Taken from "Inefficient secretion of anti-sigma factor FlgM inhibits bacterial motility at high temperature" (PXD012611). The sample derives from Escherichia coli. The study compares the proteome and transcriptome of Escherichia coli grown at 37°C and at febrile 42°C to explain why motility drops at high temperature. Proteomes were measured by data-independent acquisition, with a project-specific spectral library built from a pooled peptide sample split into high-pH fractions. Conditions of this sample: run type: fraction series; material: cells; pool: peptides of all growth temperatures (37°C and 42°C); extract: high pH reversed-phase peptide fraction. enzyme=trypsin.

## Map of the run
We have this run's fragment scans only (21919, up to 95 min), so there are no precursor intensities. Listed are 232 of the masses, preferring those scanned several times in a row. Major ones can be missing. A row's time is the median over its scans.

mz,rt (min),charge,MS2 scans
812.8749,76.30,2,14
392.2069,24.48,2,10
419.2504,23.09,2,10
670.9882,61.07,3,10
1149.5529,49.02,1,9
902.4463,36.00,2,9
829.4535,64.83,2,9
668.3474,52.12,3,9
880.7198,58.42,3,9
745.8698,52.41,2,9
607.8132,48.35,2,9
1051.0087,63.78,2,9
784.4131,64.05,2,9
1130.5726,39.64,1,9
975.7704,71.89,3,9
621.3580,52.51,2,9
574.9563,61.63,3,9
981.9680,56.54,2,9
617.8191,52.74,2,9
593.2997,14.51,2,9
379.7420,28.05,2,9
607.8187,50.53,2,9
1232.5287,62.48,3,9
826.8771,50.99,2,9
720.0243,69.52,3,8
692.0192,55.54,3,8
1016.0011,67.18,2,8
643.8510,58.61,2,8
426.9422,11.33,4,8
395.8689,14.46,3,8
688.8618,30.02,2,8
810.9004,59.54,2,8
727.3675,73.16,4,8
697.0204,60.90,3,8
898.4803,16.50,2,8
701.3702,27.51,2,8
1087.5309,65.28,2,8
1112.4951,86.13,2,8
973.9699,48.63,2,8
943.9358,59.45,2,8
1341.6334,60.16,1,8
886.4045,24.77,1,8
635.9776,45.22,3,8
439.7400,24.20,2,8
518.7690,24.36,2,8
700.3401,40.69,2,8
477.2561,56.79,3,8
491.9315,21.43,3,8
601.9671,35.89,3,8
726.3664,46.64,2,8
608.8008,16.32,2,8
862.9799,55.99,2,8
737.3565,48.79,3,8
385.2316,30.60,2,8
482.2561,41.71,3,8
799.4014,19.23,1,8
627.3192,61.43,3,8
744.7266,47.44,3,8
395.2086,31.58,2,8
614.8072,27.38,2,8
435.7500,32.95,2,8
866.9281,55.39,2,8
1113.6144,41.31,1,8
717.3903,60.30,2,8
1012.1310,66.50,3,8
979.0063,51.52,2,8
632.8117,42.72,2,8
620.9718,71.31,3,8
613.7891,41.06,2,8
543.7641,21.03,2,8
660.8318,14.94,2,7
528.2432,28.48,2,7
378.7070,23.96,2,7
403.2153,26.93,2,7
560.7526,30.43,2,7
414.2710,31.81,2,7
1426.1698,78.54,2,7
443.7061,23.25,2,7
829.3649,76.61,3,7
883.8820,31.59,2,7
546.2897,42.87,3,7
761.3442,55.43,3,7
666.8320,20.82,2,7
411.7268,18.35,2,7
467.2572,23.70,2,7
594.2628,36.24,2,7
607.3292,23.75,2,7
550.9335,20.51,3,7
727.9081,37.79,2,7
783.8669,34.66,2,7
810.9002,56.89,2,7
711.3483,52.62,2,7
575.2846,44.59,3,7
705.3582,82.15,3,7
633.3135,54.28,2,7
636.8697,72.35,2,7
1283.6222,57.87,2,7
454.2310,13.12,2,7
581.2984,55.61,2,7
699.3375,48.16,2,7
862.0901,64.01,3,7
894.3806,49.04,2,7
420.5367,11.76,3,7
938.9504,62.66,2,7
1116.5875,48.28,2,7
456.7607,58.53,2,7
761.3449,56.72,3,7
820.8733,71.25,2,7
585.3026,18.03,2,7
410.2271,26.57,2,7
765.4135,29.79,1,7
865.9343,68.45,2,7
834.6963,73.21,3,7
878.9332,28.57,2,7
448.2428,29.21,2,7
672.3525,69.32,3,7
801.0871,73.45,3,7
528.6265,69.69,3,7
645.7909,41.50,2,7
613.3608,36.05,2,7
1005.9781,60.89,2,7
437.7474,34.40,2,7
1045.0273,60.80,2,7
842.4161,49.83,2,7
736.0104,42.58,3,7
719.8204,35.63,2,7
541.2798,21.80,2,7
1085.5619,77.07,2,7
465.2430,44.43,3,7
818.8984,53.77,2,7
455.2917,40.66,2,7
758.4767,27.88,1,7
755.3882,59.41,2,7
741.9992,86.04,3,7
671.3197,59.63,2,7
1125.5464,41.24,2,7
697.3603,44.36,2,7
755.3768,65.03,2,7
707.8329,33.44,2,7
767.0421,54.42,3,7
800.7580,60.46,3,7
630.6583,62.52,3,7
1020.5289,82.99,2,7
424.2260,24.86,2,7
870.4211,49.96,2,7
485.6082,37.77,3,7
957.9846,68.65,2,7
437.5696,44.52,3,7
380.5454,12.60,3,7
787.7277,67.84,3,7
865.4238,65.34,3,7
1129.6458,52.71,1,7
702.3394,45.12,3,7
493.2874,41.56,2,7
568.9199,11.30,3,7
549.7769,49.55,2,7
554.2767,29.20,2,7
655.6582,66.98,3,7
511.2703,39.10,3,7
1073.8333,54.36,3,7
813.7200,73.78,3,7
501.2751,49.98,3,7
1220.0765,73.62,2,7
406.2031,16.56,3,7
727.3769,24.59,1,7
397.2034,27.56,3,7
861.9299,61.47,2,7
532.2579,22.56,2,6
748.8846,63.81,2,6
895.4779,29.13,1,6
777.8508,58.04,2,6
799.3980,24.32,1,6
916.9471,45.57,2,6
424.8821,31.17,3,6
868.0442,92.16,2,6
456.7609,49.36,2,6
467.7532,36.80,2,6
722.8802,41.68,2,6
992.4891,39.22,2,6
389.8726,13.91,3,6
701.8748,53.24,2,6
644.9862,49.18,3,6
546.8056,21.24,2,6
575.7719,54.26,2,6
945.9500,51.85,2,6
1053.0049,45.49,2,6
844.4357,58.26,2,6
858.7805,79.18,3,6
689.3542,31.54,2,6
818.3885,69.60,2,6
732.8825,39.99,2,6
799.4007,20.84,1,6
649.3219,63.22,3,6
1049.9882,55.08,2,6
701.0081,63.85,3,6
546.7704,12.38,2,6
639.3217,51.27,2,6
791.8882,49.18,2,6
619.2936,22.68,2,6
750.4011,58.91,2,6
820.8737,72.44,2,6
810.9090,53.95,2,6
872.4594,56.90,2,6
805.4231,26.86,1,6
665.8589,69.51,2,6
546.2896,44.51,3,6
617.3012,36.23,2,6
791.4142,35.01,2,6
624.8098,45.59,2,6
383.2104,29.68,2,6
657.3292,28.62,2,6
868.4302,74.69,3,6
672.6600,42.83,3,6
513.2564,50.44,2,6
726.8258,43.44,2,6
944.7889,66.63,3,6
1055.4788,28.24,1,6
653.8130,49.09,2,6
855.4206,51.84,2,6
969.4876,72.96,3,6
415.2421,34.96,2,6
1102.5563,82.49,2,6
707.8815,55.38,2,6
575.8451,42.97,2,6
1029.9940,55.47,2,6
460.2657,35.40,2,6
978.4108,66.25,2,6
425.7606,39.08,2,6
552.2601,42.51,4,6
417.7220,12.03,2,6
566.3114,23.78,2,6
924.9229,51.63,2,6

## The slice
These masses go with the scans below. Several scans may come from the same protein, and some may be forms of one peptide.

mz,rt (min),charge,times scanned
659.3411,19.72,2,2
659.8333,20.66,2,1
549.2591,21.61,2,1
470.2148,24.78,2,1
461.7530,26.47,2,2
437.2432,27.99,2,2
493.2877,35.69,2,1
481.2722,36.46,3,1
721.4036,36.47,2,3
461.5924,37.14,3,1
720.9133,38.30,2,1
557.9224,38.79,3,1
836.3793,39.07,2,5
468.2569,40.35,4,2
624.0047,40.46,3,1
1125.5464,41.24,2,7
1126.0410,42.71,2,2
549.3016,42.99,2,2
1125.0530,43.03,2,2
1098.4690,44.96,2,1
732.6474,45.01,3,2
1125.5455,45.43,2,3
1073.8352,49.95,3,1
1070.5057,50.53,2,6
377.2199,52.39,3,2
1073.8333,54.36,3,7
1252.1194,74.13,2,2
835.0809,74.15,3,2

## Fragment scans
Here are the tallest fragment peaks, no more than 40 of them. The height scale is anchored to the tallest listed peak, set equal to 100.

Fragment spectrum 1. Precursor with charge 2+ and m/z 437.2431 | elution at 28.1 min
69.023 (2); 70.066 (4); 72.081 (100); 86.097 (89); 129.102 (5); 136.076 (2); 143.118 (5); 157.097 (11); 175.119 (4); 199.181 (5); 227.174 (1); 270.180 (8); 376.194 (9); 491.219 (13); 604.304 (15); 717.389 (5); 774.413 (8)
Fragment matches:
y1 +R: 175.12
y3 +NS: 376.19
y4 +D: 491.22
y5 +L: 604.30
y6 +L: 717.39
y7 +G: 774.41
b2 +VG: 157.10
b3 +L: 270.18
a2: 129.10
internal LL-CO: 199.18
internal LL: 227.17
V immonium: 72.08
L/I immonium: 86.10
Top hit: VGLLDNSR - very strong, 99%
From: Galactose/methyl galactoside import ATP-binding protein MglA (mglA, Q8X5D9)

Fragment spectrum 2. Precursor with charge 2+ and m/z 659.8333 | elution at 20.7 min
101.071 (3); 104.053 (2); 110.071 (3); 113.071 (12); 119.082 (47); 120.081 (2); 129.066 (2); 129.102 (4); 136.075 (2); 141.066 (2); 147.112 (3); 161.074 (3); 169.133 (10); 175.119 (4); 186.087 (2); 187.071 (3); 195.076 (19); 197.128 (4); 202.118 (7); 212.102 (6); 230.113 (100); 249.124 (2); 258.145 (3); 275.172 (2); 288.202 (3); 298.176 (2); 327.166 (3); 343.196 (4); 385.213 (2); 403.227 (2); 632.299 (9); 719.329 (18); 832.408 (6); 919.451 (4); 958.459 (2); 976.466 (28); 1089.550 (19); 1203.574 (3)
Fragment matches:
y1 +K: 147.11
y2 +Q: 275.17
y3 +Q: 403.23
y6 +GGN[Deamidated]: 632.30
y7 +S: 719.33
y8 +L: 832.41
y9 +S: 919.45
y10 +G: 976.47
y11 +I: 1089.55
b2 +TQ: 230.11
b3 +I: 343.20
y1-H2O: 129.10
y2-NH3: 258.15
y10-H2O: 958.46
b2-H2O: 212.10
a2: 202.12
Q immonium: 101.07
Top hit: TQIGSLSGGN[Deamidated]QQK - strong, 95%
From: Galactose/methyl galactoside import ATP-binding protein MglA (mglA, Q8X5D9)

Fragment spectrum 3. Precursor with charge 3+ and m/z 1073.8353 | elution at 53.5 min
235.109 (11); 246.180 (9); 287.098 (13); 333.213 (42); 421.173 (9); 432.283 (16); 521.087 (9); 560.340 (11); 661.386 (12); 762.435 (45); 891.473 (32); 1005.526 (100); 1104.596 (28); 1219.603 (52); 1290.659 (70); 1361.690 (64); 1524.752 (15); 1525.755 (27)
Fragment matches:
y2 +VK: 246.18
y3 +S: 333.21
y4 +V: 432.28
y6 +GA: 560.34
y7 +T: 661.39
y8 +T: 762.44
y9 +E: 891.47
y10 +N: 1005.53
y11 +V: 1104.60
y12 +D: 1219.60
y13 +A: 1290.66
y14 +A: 1361.69
y15 +Y: 1524.75
b3 +GND: 287.10
internal YA: 235.11
internal YAAD: 421.17
y15 13C: 1525.76
Top hit: GNDTDTYALKDTN[Deamidated]GNLYAADVNETTGAVSVK with an M+1 precursor - moderate, 70%; GNDTDTYALKDTNGN[Deamidated]LYAADVNETTGAVSVK with an M+1 precursor - very weak, 10%
From: Flagellin (fliC, P04949), if the peptide is right

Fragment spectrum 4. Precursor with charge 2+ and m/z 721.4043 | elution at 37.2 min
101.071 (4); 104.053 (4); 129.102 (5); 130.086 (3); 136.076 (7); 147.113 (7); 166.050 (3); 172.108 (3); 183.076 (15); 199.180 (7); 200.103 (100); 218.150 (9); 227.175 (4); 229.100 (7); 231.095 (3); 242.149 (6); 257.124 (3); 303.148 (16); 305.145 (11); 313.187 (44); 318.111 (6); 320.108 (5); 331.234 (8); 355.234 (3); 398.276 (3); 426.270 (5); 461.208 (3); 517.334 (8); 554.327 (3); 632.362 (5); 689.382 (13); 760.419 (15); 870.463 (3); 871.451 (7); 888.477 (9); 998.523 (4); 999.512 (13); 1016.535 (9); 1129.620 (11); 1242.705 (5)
Fragment matches:
y1 +K: 147.11
y2 +A: 218.15
y3 +L: 331.23
y5 +SV: 517.33
y6 +N[Deamidated]: 632.36
y7 +G: 689.38
y8 +A: 760.42
y9 +Q: 888.48
y10 +Q: 1016.54
y11 +I: 1129.62
y12 +I: 1242.71
b2 +AQ: 200.10
b3 +I: 313.19
b4 +I: 426.27
b5 +Q: 554.33
y1-H2O: 129.10
y1-NH3: 130.09
y9-H2O: 870.46
y9-NH3: 871.45
y10-H2O: 998.52
y10-NH3: 999.51
b2-NH3: 183.08
a2: 172.11
a4: 398.28
internal II-CO: 199.18
internal II: 227.18
internal QI: 242.15
internal QQ: 257.12
internal QII: 355.23
Q immonium: 101.07
Top hit: AQIIQQAGN[Deamidated]SVLAK - very strong, 99%
From: Flagellin (fliC, P04949)

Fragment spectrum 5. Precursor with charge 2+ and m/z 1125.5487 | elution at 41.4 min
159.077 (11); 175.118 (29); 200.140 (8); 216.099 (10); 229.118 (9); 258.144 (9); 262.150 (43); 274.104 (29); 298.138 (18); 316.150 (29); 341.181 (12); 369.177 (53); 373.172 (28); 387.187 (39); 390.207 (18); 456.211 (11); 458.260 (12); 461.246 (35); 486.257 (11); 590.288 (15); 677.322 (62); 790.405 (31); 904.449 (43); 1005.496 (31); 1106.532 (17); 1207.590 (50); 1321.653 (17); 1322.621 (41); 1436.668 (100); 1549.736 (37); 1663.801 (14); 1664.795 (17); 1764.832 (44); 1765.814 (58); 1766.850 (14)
Fragment matches:
y1 +R: 175.12
y2 +S: 262.15
y3 +Q: 390.21
y4 +A: 461.25
y5 +E: 590.29
y6 +S: 677.32
y7 +L: 790.41
y8 +N: 904.45
y9 +T: 1005.50
y10 +T: 1106.53
y11 +T: 1207.59
y12 +N[Deamidated]: 1322.62
y13 +N: 1436.67
y14 +L: 1549.74
y15 +N: 1663.80
y16 +T: 1764.83
b2 +LD: 229.12
b3 +S: 316.15
b4 +A: 387.19
b5 +V: 486.26
b3-H2O: 298.14
b4-H2O: 369.18
a5: 458.26
internal SA: 159.08
internal TN: 216.10
internal SAV: 258.14
internal DSA: 274.10
internal DSAV: 373.17
y15 13C: 1664.80
Top hit: LDSAVTNLNN[Deamidated]TTTNLSEAQSR - strong, 90%; LDSAVTNLN[Deamidated]NTTTNLSEAQSR - very weak, 10%
From: Flagellin (fliC, P04949)

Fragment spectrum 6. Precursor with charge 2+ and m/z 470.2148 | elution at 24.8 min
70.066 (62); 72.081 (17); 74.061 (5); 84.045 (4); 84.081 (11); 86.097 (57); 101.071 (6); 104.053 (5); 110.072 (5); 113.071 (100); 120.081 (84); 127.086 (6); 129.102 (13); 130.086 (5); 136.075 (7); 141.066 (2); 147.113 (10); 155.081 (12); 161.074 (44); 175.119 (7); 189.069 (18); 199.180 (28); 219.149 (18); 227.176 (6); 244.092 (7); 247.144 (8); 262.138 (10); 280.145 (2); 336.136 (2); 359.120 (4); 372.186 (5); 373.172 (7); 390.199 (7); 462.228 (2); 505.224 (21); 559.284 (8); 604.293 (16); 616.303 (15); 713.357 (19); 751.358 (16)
Fragment matches:
y1 +K: 147.11
y2 +D: 262.14
y3 +Q: 390.20
y4 +D: 505.22
y5 +V: 604.29
y6 +F: 751.36
b2 +GM: 189.07
b3 +F: 336.14
y1-H2O: 129.10
y1-NH3: 130.09
y3-H2O: 372.19
y3-NH3: 373.17
a2: 161.07
internal DQD: 359.12
V immonium: 72.08
Q-NH3 immonium: 84.05
K-NH3 immonium: 84.08
Q immonium: 101.07
M immonium: 104.05
F immonium: 120.08
Top hit: GMFVDQDK - very strong, 99%
From: Galactose/methyl galactoside import ATP-binding protein MglA (mglA, Q8X5D9)
Probable co-eluting peptide: LLPGPTGER, 2+, precursor 470.27. Ions: y1 175.12, b2 227.18, y4 462.23, y5 559.28, y6 616.30, y7 713.36

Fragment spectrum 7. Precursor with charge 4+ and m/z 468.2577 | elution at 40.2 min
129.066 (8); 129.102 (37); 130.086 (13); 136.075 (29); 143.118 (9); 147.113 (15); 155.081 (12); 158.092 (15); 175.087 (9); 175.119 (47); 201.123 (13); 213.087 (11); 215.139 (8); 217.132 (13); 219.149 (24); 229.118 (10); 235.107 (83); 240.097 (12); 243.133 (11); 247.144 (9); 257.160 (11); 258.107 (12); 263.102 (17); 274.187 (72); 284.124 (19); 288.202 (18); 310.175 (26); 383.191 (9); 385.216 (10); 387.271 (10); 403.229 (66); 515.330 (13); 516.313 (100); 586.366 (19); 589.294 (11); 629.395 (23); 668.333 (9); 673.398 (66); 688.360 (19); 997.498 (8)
Fragment matches:
y1 +R: 175.12
y2 +V: 274.19
y3 +E: 403.23
y4 +L: 516.31
y5 +I: 629.40
y1-NH3: 158.09
y2-NH3: 257.16
y3-H2O: 385.22
a2: 217.13
internal PGE: 284.12
internal PGEV: 383.19
Top hit: FPDKENKPGEVILEVR - strong, 90%
From: Galactose/methyl galactoside import ATP-binding protein MglA (mglA, Q8X5D9)

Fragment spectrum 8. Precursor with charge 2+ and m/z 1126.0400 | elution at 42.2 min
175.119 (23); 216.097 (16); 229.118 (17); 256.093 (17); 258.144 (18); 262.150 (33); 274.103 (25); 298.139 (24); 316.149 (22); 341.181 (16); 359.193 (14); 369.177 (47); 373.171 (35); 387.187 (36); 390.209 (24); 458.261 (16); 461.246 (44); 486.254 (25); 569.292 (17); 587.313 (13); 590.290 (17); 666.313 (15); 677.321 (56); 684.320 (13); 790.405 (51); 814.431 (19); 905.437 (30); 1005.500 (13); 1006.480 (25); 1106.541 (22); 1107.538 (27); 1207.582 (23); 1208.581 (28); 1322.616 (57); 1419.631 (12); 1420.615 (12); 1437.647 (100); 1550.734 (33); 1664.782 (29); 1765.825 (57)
Compared with scan 5, this peptide measures about 0.98 Da heavier. The peaks in common include scan 5's y1, y2, y3, y4, y5, y6, y7 and y12. Moved by the same mass: that scan's y8 to 905.44, y9 to 1006.48, y10 to 1107.54, y11 to 1208.58, y13 to 1437.65.
Fragment matches:
y1 +R: 175.12
y2 +S: 262.15
y3 +Q: 390.21
y4 +A: 461.25
y5 +E: 590.29
y6 +S: 677.32
y7 +L: 790.41
y8 +N[Deamidated]: 905.44
y9 +T: 1006.48
y10 +T: 1107.54
y11 +T: 1208.58
y12 +N: 1322.62
y13 +N[Deamidated]: 1437.65
y14 +L: 1550.73
y15 +N: 1664.78
y16 +T: 1765.83
b2 +LD: 229.12
b3 +S: 316.15
b4 +A: 387.19
b5 +V: 486.25
b6 +T: 587.31
b8 +NL: 814.43
y13-H2O: 1419.63
y13-NH3: 1420.62
b3-H2O: 298.14
b4-H2O: 369.18
b6-H2O: 569.29
b7-NH3: 684.32
a4: 359.19
a5: 458.26
internal TN: 216.10
internal DSA-H2O: 256.09
internal SAV: 258.14
internal DSA: 274.10
internal DSAV: 373.17
Top hit: LDSAVTNLN[Deamidated]NTTTN[Deamidated]LSEAQSR - strong, 95%
From: Flagellin (fliC, P04949)

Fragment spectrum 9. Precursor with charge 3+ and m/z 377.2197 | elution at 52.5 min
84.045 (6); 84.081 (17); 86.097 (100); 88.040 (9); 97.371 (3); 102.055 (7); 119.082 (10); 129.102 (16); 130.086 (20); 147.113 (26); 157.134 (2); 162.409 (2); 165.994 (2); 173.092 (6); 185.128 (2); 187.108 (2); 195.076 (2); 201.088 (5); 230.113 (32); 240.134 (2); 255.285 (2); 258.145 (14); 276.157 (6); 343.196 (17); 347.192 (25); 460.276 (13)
Fragment matches:
y1 +K: 147.11
y2 +E: 276.16
y3 +A: 347.19
y4 +I: 460.28
b2 +TQ: 230.11
b3 +L: 343.20
y1-H2O: 129.10
y1-NH3: 130.09
y2-H2O: 258.15
internal IA-CO: 157.13
internal AE-CO: 173.09
internal IA: 185.13
internal AE: 201.09
E-H2O immonium: 84.05
K-NH3 immonium: 84.08
L/I immonium: 86.10
D immonium: 88.04
E immonium: 102.06
Top hit: TQLIDVIAEK - very strong, 99%
From: DNA-binding protein HU-alpha (hupA, P0ACF2)

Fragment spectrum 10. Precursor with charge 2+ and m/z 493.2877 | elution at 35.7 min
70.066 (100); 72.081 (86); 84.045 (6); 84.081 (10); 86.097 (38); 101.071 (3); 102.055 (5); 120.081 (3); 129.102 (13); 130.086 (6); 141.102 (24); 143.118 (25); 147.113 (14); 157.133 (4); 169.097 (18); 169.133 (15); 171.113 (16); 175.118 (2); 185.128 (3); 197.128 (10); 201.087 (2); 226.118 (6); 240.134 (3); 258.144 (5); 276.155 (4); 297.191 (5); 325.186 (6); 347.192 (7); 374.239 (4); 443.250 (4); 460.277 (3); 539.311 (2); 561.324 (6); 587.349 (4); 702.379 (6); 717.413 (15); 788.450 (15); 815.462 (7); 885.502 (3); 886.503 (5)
Fragment matches:
y1 +K: 147.11
y3 +NI: 374.24
y5 +NV: 587.35
y6 +D: 702.38
y7 +L: 815.46
y8 +A: 886.50
b2 +VA: 171.11
y1-H2O: 129.10
y1-NH3: 130.09
a2: 143.12
internal AL-CO: 157.13
internal AL: 185.13
V immonium: 72.08
K-NH3 immonium: 84.08
L/I immonium: 86.10
Top hit: VALDNVNIK - very strong, 99%
From: a variant or close relative of Galactose/methyl galactoside import ATP-binding protein MglA (mglA, Q8X5D9)

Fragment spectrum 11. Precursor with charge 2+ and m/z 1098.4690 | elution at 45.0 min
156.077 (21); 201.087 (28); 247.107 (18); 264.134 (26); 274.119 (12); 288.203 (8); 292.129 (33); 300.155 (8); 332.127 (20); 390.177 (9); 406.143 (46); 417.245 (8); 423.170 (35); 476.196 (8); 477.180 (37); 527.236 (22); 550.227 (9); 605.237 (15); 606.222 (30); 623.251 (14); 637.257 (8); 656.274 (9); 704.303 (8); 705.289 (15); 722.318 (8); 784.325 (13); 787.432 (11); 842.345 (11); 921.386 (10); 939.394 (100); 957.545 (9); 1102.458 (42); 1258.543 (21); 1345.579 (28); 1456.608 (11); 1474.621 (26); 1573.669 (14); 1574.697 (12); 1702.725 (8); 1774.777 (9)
Fragment matches:
y1 +H: 156.08
y3 +SF: 390.18
y4 +H: 527.24
y5 +E: 656.27
y7 +GE: 842.35
y8 +P: 939.39
y9 +Y: 1102.46
y11 +GV: 1258.54
y12 +S: 1345.58
y13 +E: 1474.62
y15 +EV: 1702.73
b2 +QY: 292.13
b3 +M: 423.17
b5 +AE: 623.25
b6 +V: 722.32
y8-H2O: 921.39
y13-H2O: 1456.61
b2-H2O: 274.12
b3-NH3: 406.14
b4-H2O: 476.20
b4-NH3: 477.18
b5-H2O: 605.24
b5-NH3: 606.22
b6-H2O: 704.30
b6-NH3: 705.29
a2: 264.13
internal AE: 201.09
internal AEV: 300.16
internal MAE: 332.13
internal PGEEH: 550.23
internal PGEEHS: 637.26
Top hit: QYMAEVESGVYPGEEHSFH - very strong, 99%
From: 3-methyl-2-oxobutanoate hydroxymethyltransferase (panB, Q8X929)

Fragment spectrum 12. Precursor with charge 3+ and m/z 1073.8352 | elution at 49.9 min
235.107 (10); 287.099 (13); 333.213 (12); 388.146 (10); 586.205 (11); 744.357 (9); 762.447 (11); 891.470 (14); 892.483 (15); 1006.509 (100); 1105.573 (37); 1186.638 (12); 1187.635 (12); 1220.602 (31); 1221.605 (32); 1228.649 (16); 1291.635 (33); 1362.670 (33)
Fragment matches:
y3 +SVK: 333.21
y8: 762.45
y9 +E: 891.47
y10 +N[Deamidated]: 1006.51
y11 +V: 1105.57
y12 +D: 1220.60
y13 +A: 1291.64
y14 +A: 1362.67
b3 +GND: 287.10
b4 +T: 388.15
b6-H2O: 586.21
internal YA: 235.11
y12 13C: 1221.61
Top hit: GNDTDTYALKDTNGNLYAADVN[Deamidated]ETTGAVSVK with an M+1 precursor - weak, 50%; GNDTDTYALKDTN[Deamidated]GNLYAADVN[Deamidated]ETTGAVSVK - very weak, 25%; GNDTDTYALKDTNGN[Deamidated]LYAADVN[Deamidated]ETTGAVSVK - very weak, 5%
From: Flagellin (fliC, P04949), if the peptide is right

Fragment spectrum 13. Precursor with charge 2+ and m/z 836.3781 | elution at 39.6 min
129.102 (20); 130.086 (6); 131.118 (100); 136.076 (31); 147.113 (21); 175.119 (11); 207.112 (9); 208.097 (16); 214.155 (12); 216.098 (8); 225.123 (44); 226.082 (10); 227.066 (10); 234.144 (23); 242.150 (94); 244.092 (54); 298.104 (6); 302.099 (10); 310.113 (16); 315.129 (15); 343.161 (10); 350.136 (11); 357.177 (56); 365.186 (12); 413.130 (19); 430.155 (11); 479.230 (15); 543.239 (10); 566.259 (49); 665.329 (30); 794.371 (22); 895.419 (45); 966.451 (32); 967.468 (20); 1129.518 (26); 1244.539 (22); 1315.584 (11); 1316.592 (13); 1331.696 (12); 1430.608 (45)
Fragment matches:
y1 +K: 147.11
y2 +S: 234.14
y3 +M: 365.19
y4 +N: 479.23
y5 +S: 566.26
y6 +V: 665.33
y7 +E: 794.37
y8 +T: 895.42
y9 +A: 966.45
y10 +Y: 1129.52
y11 +D: 1244.54
y12 +A: 1315.58
y13 +D: 1430.61
b2 +IQ: 242.15
b3 +D: 357.18
b5 +AD: 543.24
y1-H2O: 129.10
y1-NH3: 130.09
b2-NH3: 225.12
a2: 214.16
internal QD-CO: 216.10
internal QD: 244.09
internal DAD: 302.10
internal QDA: 315.13
internal ADY: 350.14
internal QDAD: 430.16
Y immonium: 136.08
y12 13C: 1316.59
Top hit: IQDADYATEVSNMSK - very strong, 99%
From: Flagellin (fliC, P04949)

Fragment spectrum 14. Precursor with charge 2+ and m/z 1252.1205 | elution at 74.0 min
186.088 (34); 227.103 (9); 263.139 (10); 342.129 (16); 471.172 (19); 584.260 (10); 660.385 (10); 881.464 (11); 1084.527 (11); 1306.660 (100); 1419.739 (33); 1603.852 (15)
Fragment matches:
y6: 660.39
y11: 1306.66
y12 +L: 1419.74
y14 +AL: 1603.85
b2 +GQ: 186.09
internal PE: 227.10
internal PED: 342.13
internal PEDE: 471.17
internal PEDEI: 584.26
Top hit: GQMPEDEIALLPEEYQVESVVK - weak, 60%
From: Ribosomal RNA small subunit methyltransferase G (rsmG, P0A6U7), if the peptide is right

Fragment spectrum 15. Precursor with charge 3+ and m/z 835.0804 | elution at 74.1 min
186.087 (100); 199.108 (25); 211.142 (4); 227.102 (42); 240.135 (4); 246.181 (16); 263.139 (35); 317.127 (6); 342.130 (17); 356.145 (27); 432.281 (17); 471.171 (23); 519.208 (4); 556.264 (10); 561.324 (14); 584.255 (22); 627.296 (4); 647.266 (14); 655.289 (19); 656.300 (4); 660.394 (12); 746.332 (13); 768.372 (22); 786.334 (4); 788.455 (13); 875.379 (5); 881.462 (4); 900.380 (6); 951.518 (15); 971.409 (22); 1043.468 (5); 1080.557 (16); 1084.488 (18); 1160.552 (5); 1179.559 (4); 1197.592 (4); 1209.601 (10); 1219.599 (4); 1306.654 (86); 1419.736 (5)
Fragment matches:
y2 +VK: 246.18
y4 +SV: 432.28
y5 +E: 561.32
y6 +V: 660.39
y7 +Q: 788.46
y8 +Y: 951.52
y9 +E: 1080.56
y10 +E: 1209.60
y11 +P: 1306.65
y12 +L: 1419.74
b2 +GQ: 186.09
b3 +M: 317.13
b8: 900.38
b9 +A: 971.41
b10 +L: 1084.49
b11 +L: 1197.59
b11-H2O: 1179.56
internal PE-CO: 199.11
internal LP: 211.14
internal PE: 227.10
internal PED: 342.13
internal PEE: 356.15
internal PEDE: 471.17
internal PEEY: 519.21
internal PEDEI: 584.26
internal PEEYQ: 647.27
internal PEDEIA: 655.29
internal PEEYQV: 746.33
Top hit: GQMPEDEIALLPEEYQVESVVK - very strong, 99%
From: Ribosomal RNA small subunit methyltransferase G (rsmG, P0A6U7)

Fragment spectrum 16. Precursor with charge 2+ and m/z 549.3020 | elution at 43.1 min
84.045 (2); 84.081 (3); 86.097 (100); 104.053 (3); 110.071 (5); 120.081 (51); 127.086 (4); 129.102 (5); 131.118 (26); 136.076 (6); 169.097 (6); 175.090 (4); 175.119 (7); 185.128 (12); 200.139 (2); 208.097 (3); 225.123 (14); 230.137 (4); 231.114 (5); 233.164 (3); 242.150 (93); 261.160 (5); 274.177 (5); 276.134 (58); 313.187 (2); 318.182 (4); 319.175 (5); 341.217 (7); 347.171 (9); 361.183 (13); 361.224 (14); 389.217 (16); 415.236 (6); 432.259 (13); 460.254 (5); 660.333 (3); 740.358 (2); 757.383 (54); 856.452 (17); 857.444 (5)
Fragment matches:
y1 +R: 175.12
y3 +GE: 361.18
y6 +ALD: 660.33
y7 +P: 757.38
y8 +V: 856.45
b2 +LQ: 242.15
b3 +V: 341.22
y7-NH3: 740.36
b2-NH3: 225.12
internal PA: 169.10
internal AL: 185.13
E-H2O immonium: 84.05
L/I immonium: 86.10
Top hit: LQVPALDGER - very strong, 99%
From: Ribosomal RNA small subunit methyltransferase G (rsmG, P0A6U7)

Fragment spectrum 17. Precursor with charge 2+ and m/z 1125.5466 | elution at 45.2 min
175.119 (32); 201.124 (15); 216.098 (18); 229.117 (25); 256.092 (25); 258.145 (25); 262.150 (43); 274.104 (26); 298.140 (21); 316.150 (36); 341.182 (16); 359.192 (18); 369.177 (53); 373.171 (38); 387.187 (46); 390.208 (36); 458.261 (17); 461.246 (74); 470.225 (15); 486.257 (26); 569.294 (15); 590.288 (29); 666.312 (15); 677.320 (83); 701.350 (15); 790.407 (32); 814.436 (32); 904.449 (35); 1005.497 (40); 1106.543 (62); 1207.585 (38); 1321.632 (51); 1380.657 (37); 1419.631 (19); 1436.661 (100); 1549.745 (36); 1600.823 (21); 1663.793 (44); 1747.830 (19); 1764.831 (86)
Same precursor as scan 5, but 4 min later. A modification may sit on another residue here, which would move the fragments between the two sites. Shared peaks include that scan's y8, y9, y10, y11, y13, y14, y15 and y16.
Fragment matches:
y1 +R: 175.12
y2 +S: 262.15
y3 +Q: 390.21
y4 +A: 461.25
y5 +E: 590.29
y6 +S: 677.32
y7 +L: 790.41
y8 +N: 904.45
y9 +T: 1005.50
y10 +T: 1106.54
y11 +T: 1207.59
y12 +N: 1321.63
y13 +N[Deamidated]: 1436.66
y14 +L: 1549.75
y15 +N: 1663.79
y16 +T: 1764.83
b2 +LD: 229.12
b3 +S: 316.15
b4 +A: 387.19
b5 +V: 486.26
b7 +TN: 701.35
b8 +L: 814.44
y13-NH3: 1419.63
b3-H2O: 298.14
b4-H2O: 369.18
b6-H2O: 569.29
a2: 201.12
a4: 359.19
a5: 458.26
internal TN: 216.10
internal DSA-H2O: 256.09
internal SAV: 258.15
internal DSA: 274.10
internal DSAV: 373.17
Top hit: LDSAVTNLN[Deamidated]NTTTNLSEAQSR - strong, 95%
From: Flagellin (fliC, P04949)

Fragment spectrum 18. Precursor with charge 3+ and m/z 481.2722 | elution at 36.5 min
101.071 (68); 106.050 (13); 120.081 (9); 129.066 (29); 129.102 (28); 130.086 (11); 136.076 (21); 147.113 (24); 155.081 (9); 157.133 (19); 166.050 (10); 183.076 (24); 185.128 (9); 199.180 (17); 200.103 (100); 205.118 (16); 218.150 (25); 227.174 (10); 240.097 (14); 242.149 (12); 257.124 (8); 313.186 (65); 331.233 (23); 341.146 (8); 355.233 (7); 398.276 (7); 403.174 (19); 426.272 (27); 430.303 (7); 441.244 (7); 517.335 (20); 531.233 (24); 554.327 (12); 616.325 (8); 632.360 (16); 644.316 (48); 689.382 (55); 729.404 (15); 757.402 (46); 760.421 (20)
Same neutral mass as scan 4, in a different charge state. The peaks in common include that scan's b5, y1, y2, y3, y5, y6, y7 and y8.
Fragment matches:
y1 +K: 147.11
y2 +A: 218.15
y3 +L: 331.23
y4 +V: 430.30
y5 +S: 517.34
y6 +N[Deamidated]: 632.36
y7 +G: 689.38
y8 +A: 760.42
b2 +AQ: 200.10
b3 +I: 313.19
b4 +I: 426.27
b5 +Q: 554.33
y1-H2O: 129.10
y1-NH3: 130.09
b2-NH3: 183.08
a4: 398.28
internal AG: 129.07
internal LA-CO: 157.13
internal LA: 185.13
internal II-CO: 199.18
internal II: 227.17
internal QI: 242.15
internal QQ: 257.12
internal QII: 355.23
internal IQQA: 441.24
Q immonium: 101.07
Top hit: AQIIQQAGN[Deamidated]SVLAK - very strong, 99%
From: Flagellin (fliC, P04949)

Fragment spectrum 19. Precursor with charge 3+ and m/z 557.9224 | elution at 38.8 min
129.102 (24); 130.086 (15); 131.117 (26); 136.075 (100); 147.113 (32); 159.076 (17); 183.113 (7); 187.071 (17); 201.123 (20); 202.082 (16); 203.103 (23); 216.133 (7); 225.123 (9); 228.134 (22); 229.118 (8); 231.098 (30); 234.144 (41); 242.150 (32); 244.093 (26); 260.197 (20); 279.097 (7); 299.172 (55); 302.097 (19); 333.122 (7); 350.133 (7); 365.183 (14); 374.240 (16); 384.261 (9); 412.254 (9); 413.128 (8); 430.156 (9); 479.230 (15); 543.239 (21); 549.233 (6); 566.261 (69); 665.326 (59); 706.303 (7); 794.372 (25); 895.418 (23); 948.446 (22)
Same neutral mass as scan 13, in a different charge state. The peaks in common include scan 13's y1, y2, y3, y4, y5, y6, y7 and y8.
Fragment matches:
y1 +K: 147.11
y2 +S: 234.14
y3 +M: 365.18
y4 +N: 479.23
y5 +S: 566.26
y6 +V: 665.33
y7 +E: 794.37
y8 +T: 895.42
b2 +IQ: 242.15
b5 +DAD: 543.24
b6 +Y: 706.30
y1-H2O: 129.10
y1-NH3: 130.09
y2-H2O: 216.13
y5-NH3: 549.23
y9-H2O: 948.45
b2-NH3: 225.12
internal DA-CO: 159.08
internal DA: 187.07
internal EV-CO: 201.12
internal SN: 202.08
internal TE-CO: 203.10
internal EV: 229.12
internal TE: 231.10
internal QD: 244.09
internal DY: 279.10
internal DAD: 302.10
internal SNM: 333.12
internal ADY: 350.13
internal QDAD: 430.16
Y immonium: 136.08
Top hit: IQDADYATEVSNMSK - very strong, 99%
From: Flagellin (fliC, P04949)

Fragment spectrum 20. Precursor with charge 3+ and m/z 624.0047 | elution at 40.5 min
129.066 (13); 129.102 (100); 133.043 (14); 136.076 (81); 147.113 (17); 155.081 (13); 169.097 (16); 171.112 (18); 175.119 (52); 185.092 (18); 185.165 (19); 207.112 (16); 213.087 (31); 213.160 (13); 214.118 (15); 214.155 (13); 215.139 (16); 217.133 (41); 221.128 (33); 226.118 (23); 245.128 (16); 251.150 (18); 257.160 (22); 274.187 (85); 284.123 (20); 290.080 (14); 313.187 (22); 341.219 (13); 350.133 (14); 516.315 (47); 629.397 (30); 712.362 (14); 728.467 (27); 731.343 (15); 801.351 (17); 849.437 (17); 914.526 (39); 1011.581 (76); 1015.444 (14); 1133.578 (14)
The same neutral mass as scan 7, at another charge and at about the same time. Recurring here: that scan's y1, y2, y4 and y5.
Fragment matches:
y1 +R: 175.12
y2 +V: 274.19
y4 +LE: 516.32
y5 +I: 629.40
y6 +V: 728.47
y8 +GE: 914.53
y9 +P: 1011.58
b2 +FP: 245.13
b6: 731.34
y2-NH3: 257.16
a2: 217.13
internal PG: 155.08
internal PD-CO: 185.09
internal VI-CO: 185.17
internal PD: 213.09
internal VI: 213.16
internal PGE: 284.12
internal PDKENK: 712.36
Top hit: FPDKENKPGEVILEVR - very strong, 99%
From: Galactose/methyl galactoside import ATP-binding protein MglA (mglA, Q8X5D9)

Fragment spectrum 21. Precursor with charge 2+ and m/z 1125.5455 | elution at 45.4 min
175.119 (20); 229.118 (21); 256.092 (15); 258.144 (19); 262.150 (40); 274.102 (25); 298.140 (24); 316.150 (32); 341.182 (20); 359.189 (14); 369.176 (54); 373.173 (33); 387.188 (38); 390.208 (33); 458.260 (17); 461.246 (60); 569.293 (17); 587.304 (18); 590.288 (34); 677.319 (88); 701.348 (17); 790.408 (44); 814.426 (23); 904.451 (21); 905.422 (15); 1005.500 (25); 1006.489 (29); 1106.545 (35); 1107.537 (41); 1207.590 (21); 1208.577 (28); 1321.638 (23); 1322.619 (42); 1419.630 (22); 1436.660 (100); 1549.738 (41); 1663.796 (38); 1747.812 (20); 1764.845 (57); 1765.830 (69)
The same precursor as scan 17 and at about the same time. A modification may sit on another residue here, which would move the fragments between the two sites. The peaks in common include that scan's y8, y9, y10, y11, y13, y14, y15 and y16.
Fragment matches:
y1 +R: 175.12
y2 +S: 262.15
y3 +Q: 390.21
y4 +A: 461.25
y5 +E: 590.29
y6 +S: 677.32
y7 +L: 790.41
y8 +N: 904.45
y9 +T: 1005.50
y10 +T: 1106.55
y11 +T: 1207.59
y12 +N[Deamidated]: 1322.62
y13 +N: 1436.66
y14 +L: 1549.74
y15 +N: 1663.80
y16 +T: 1764.85
b2 +LD: 229.12
b3 +S: 316.15
b4 +A: 387.19
b6 +VT: 587.30
b7 +N: 701.35
b8 +L: 814.43
y13-NH3: 1419.63
y16-NH3: 1747.81
b3-H2O: 298.14
b4-H2O: 369.18
b6-H2O: 569.29
internal DSA-H2O: 256.09
internal SAV: 258.14
internal DSA: 274.10
internal DSAV: 373.17
Top hit: LDSAVTNLNN[Deamidated]TTTNLSEAQSR - weak, 50%; LDSAVTNLN[Deamidated]NTTTNLSEAQSR - very weak, 25%; LDSAVTNLNNTTTN[Deamidated]LSEAQSR - very weak, 20%
From: Flagellin (fliC, P04949)

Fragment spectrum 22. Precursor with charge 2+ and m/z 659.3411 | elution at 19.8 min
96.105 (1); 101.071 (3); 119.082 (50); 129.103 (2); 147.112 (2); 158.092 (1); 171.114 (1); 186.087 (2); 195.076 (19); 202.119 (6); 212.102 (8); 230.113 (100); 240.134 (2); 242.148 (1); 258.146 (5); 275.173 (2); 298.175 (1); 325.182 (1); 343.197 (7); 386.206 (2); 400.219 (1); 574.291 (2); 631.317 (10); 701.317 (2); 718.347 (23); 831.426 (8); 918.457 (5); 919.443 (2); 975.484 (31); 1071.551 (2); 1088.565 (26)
Against scan 2, this peptide measures about 0.98 Da lighter. Shared peaks include that scan's b2, b3, y1 and y2. Shifted by that mass: scan 2's y6 to 631.32, y7 to 718.35, y8 to 831.43, y9 to 918.46, y10 to 975.48.
Fragment matches:
y1 +K: 147.11
y2 +Q: 275.17
y5 +GNQ: 574.29
y6 +G: 631.32
y7 +S: 718.35
y8 +L: 831.43
y9 +S: 918.46
y10 +G: 975.48
y11 +I: 1088.57
b2 +TQ: 230.11
b3 +I: 343.20
b4 +G: 400.22
y1-H2O: 129.10
y2-NH3: 258.15
y3-NH3: 386.21
y7-NH3: 701.32
y11-NH3: 1071.55
b2-H2O: 212.10
b3-H2O: 325.18
a2: 202.12
internal IG: 171.11
internal QI: 242.15
Q immonium: 101.07
Top hit: TQIGSLSGGNQQK - very strong, 99%
From: Galactose/methyl galactoside import ATP-binding protein MglA (mglA, Q8X5D9)

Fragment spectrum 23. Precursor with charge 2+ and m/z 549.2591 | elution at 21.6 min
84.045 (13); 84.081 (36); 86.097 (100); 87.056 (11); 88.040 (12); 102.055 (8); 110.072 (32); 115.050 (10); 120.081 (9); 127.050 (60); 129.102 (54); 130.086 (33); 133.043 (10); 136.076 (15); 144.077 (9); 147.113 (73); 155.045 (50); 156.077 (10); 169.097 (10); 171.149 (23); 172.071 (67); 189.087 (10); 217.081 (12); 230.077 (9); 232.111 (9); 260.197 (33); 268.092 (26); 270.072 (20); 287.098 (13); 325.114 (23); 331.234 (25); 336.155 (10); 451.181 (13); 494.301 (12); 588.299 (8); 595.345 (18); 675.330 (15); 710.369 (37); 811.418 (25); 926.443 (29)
Fragment matches:
y1 +K: 147.11
y2 +L: 260.20
y3 +A: 331.23
y4 +Y: 494.30
y5 +T: 595.35
y6 +D: 710.37
y7 +T: 811.42
y8 +D: 926.44
b2 +GN: 172.07
b3 +D: 287.10
y1-H2O: 129.10
y1-NH3: 130.09
b2-NH3: 155.05
b3-NH3: 270.07
a2: 144.08
internal DT-CO: 189.09
internal DT: 217.08
internal ND: 230.08
internal TYA: 336.16
internal DTYA: 451.18
K-NH3 immonium: 84.08
L/I immonium: 86.10
N immonium: 87.06
D immonium: 88.04
Y immonium: 136.08
Top hit: GNDTDTYALK - very strong, 99%
From: Flagellin (fliC, P04949)

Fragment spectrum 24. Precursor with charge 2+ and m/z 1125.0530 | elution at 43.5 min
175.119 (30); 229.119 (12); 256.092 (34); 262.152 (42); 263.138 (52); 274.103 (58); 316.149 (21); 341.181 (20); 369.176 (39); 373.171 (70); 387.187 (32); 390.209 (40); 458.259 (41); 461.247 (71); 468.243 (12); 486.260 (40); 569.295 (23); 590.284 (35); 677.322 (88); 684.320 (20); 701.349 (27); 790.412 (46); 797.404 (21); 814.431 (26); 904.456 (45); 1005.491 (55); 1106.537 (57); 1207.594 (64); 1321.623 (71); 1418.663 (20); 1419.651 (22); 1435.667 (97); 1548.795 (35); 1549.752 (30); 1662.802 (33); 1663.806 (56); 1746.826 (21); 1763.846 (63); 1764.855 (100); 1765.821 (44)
Relative to scan 17, the neutral mass is about 0.99 Da lighter. Shared peaks include that scan's y5, y6, y7, y8, y9, y10, y11 and y12. Moved by the same mass: that scan's y13 to 1435.67, y15 to 1662.80, y16 to 1763.85.
Fragment matches:
y1 +R: 175.12
y2 +S: 262.15
y3 +Q: 390.21
y4 +A: 461.25
y5 +E: 590.28
y6 +S: 677.32
y7 +L: 790.41
y8 +N: 904.46
y9 +T: 1005.49
y10 +T: 1106.54
y11 +T: 1207.59
y12 +N: 1321.62
y13 +N: 1435.67
y15 +NL: 1662.80
y16 +T: 1763.85
b2 +LD: 229.12
b3 +S: 316.15
b4 +A: 387.19
b5 +V: 486.26
b7 +TN: 701.35
b8 +L: 814.43
y13-NH3: 1418.66
y16-NH3: 1746.83
b4-H2O: 369.18
b5-H2O: 468.24
b6-H2O: 569.30
b7-NH3: 684.32
b8-NH3: 797.40
a5: 458.26
internal DSA-H2O: 256.09
internal DSA: 274.10
internal DSAV: 373.17
y15 13C: 1663.81
y16 13C: 1764.86
Top hit: LDSAVTNLNNTTTNLSEAQSR - very strong, 99%
From: Flagellin (fliC, P04949)

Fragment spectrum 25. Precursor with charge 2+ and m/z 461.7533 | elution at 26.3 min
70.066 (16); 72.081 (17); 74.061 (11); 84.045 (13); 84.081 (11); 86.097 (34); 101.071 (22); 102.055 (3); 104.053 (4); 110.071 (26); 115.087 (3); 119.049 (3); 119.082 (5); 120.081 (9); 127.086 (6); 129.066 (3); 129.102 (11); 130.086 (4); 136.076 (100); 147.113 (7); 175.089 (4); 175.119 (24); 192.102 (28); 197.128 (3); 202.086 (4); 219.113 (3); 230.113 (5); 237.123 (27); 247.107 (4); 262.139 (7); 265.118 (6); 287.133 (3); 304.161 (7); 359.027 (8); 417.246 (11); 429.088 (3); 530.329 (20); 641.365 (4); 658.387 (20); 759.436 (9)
Fragment matches:
y1 +R: 175.12
y2 +E: 304.16
y3 +I: 417.25
y4 +L: 530.33
y5 +Q: 658.39
y6 +T: 759.44
b2 +YT: 265.12
y2-NH3: 287.13
y5-NH3: 641.37
b2-H2O: 247.11
a2: 237.12
internal TQ: 230.11
T immonium: 74.06
E-H2O immonium: 84.05
L/I immonium: 86.10
Q immonium: 101.07
E immonium: 102.06
Y immonium: 136.08
Top hit: YTQLIER - very strong, 99%
From: Small ribosomal subunit protein uS15 (rpsO, P0ADZ4)

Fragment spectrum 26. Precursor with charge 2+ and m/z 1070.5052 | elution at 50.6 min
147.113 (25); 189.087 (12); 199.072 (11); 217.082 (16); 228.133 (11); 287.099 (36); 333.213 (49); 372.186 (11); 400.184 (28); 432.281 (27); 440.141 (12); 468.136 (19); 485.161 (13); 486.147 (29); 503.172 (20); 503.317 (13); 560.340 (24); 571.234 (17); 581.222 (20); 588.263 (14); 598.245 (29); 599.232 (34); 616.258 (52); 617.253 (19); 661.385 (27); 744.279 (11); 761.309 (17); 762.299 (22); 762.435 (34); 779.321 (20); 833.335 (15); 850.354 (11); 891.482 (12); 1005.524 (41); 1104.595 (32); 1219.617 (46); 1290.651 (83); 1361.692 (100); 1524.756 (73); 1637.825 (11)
Fragment matches:
y1 +K: 147.11
y3 +SV: 333.21
y4 +V: 432.28
y5 +A: 503.32
y6 +G: 560.34
y7 +T: 661.39
y8 +T: 762.44
y9 +E: 891.48
y10 +N: 1005.52
y11 +V: 1104.60
y12 +D: 1219.62
y13 +A: 1290.65
y14 +A: 1361.69
y15 +Y: 1524.76
y16 +L: 1637.83
b2 +DT: 217.08
b5 +N[Deamidated]GN: 503.17
b6 +L: 616.26
b7 +Y: 779.32
b8 +A: 850.35
b2-H2O: 199.07
b5-H2O: 485.16
b5-NH3: 486.15
b6-H2O: 598.25
b6-NH3: 599.23
b7-H2O: 761.31
b7-NH3: 762.30
b8-NH3: 833.34
a2: 189.09
a6: 588.26
internal NL: 228.13
internal N[Deamidated]GN: 287.10
internal N[Deamidated]GNL: 400.18
Top hit: DTN[Deamidated]GNLYAADVNETTGAVSVK - strong, 95%
From: Flagellin (fliC, P04949)

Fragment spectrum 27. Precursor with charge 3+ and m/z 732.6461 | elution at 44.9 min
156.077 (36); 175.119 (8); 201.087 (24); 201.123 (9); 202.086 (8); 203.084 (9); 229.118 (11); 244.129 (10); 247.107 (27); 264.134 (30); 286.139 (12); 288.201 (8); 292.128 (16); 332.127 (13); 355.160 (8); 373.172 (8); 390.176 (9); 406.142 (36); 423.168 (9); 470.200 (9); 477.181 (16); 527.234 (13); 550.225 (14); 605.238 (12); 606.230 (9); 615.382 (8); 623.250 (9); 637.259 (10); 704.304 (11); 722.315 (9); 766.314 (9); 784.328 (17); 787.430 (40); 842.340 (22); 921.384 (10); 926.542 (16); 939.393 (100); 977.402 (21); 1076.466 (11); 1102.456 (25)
The same neutral mass as scan 11, in a different charge state and at about the same time. Shared peaks include scan 11's b5, b6, y1, y3, y4, y7, y8 and y9.
Fragment matches:
y1 +H: 156.08
y3 +SF: 390.18
y4 +H: 527.23
y7 +GEE: 842.34
y8 +P: 939.39
y8(2+): 470.20
y9 +Y: 1102.46
b2 +QY: 292.13
b3 +M: 423.17
b5 +AE: 623.25
b6 +V: 722.32
b3-NH3: 406.14
b4-NH3: 477.18
b5-H2O: 605.24
b6-H2O: 704.30
b9-H2O: 977.40
b10-H2O: 1076.47
a2: 264.13
internal AE: 201.09
internal EV-CO: 201.12
internal MA: 203.08
internal EV: 229.12
internal SGV: 244.13
internal MAE: 332.13
internal VESG: 373.17
internal PGEEH: 550.23
internal PGEEHS: 637.26
Top hit: QYMAEVESGVYPGEEHSFH - very strong, 99%
From: 3-methyl-2-oxobutanoate hydroxymethyltransferase (panB, Q8X929)

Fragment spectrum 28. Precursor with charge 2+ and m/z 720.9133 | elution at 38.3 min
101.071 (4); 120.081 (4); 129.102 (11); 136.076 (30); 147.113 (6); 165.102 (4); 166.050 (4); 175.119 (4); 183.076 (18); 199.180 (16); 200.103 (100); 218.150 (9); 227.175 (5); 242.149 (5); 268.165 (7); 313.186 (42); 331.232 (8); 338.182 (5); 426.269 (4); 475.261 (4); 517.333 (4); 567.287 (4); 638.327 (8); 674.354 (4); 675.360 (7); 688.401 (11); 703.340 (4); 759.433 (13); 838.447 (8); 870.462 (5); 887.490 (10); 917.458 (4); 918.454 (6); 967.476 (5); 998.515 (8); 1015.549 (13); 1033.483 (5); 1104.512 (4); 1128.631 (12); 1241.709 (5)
Compared with scan 4, this peptide measures about 0.98 Da lighter. The peaks in common include scan 4's b2, b3, b4, y1, y2, y3 and y5. Shifted by that mass: scan 4's y7 to 688.40, y8 to 759.43, y9 to 887.49, y10 to 1015.55, y11 to 1128.63.
Fragment matches:
y1 +K: 147.11
y2 +A: 218.15
y3 +L: 331.23
y5 +SV: 517.33
y7 +GN: 688.40
y8 +A: 759.43
y9 +Q: 887.49
y10 +Q: 1015.55
y11 +I: 1128.63
y12 +I: 1241.71
b2 +AQ: 200.10
b3 +I: 313.19
b4 +I: 426.27
y1-H2O: 129.10
y9-NH3: 870.46
y10-NH3: 998.52
b2-NH3: 183.08
internal II-CO: 199.18
internal II: 227.18
internal QI: 242.15
Q immonium: 101.07
Top hit: AQIIQQAGNSVLAK - very strong, 99%
From: Flagellin (fliC, P04949)

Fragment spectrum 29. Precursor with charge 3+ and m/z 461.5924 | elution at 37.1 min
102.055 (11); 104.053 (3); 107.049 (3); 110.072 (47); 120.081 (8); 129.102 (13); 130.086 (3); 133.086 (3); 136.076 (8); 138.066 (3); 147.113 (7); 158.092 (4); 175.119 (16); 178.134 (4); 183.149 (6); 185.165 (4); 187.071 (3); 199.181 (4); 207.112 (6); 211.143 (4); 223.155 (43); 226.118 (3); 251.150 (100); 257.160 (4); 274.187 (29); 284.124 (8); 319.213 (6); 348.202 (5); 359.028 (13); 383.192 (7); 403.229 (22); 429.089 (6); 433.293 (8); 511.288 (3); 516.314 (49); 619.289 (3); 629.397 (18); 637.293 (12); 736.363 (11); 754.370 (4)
Against scan 20, this peptide measures about 487.24 Da lighter. The peaks in common include scan 20's y1, y2, y4 and y5.
Fragment matches:
y1 +R: 175.12
y2 +V: 274.19
y3 +E: 403.23
y4 +L: 516.31
y5 +I: 629.40
b7: 754.37
y1-NH3: 158.09
y2-NH3: 257.16
b4-H2O(2+): 226.12
b6-H2O: 637.29
b7-H2O: 736.36
a1: 102.06
internal PGE: 284.12
internal PGEV: 383.19
Top hit: ENKPGEVILEVR - strong, 90%
From: Galactose/methyl galactoside import ATP-binding protein MglA (mglA, Q8X5D9)

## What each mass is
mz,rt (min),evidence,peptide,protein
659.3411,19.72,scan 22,TQIGSLSGGNQQK,mglA
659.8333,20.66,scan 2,TQIGSLSGGN[Deamidated]QQK,mglA
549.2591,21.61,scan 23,GNDTDTYALK,fliC
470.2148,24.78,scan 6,GMFVDQDK,mglA
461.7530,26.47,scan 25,YTQLIER,rpsO
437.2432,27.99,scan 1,VGLLDNSR,mglA
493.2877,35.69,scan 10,VALDNVNIK,a variant or close relative of mglA
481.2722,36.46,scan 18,AQIIQQAGN[Deamidated]SVLAK,fliC
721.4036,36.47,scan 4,AQIIQQAGN[Deamidated]SVLAK,fliC
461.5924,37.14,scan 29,ENKPGEVILEVR,mglA
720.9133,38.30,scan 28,AQIIQQAGNSVLAK,fliC
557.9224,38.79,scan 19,IQDADYATEVSNMSK,fliC
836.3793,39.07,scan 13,IQDADYATEVSNMSK,fliC
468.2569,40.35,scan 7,FPDKENKPGEVILEVR,mglA
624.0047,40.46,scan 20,FPDKENKPGEVILEVR,mglA
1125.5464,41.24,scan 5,LDSAVTNLNN[Deamidated]TTTNLSEAQSR (site uncertain),fliC
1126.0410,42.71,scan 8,LDSAVTNLN[Deamidated]NTTTN[Deamidated]LSEAQSR,fliC
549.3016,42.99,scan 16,LQVPALDGER,rsmG
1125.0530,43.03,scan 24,LDSAVTNLNNTTTNLSEAQSR,fliC
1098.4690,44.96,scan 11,QYMAEVESGVYPGEEHSFH,panB
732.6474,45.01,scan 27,QYMAEVESGVYPGEEHSFH,panB
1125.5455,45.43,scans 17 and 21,LDSAVTNLN[Deamidated]NTTTNLSEAQSR,fliC
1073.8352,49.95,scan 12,GNDTDTYALKDTNGNLYAADVN[Deamidated]ETTGAVSVK with an M+1 precursor (only a guess),"fliC, if the peptide is right"
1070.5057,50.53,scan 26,DTN[Deamidated]GNLYAADVNETTGAVSVK,fliC
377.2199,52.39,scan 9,TQLIDVIAEK,hupA
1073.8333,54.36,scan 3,GNDTDTYALKDTN[Deamidated]GNLYAADVNETTGAVSVK with an M+1 precursor (uncertain),"fliC, if the peptide is right"
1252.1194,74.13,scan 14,GQMPEDEIALLPEEYQVESVVK (uncertain),"rsmG, if the peptide is right"
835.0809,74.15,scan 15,GQMPEDEIALLPEEYQVESVVK,rsmG

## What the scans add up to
- Scans 1, 2, 6, 7, 10, 20, 22 and 29: 6 peptides of Galactose/methyl galactoside import ATP-binding protein MglA (mglA, Q8X5D9) or of its close relatives.
- Scans 4, 5, 8, 13, 17, 18, 19, 21, 23, 24, 26 and 28: 5 peptides of Flagellin (fliC, P04949). These scans cover residues 312-342 and 435-484 of its 498 residues. Scans 3 and 12 may belong here too.
- Scans 15 and 16: 2 peptides of Ribosomal RNA small subunit methyltransferase G (rsmG, P0A6U7). These scans cover residues 166-197 of its 207 residues. Scan 14 may belong here too.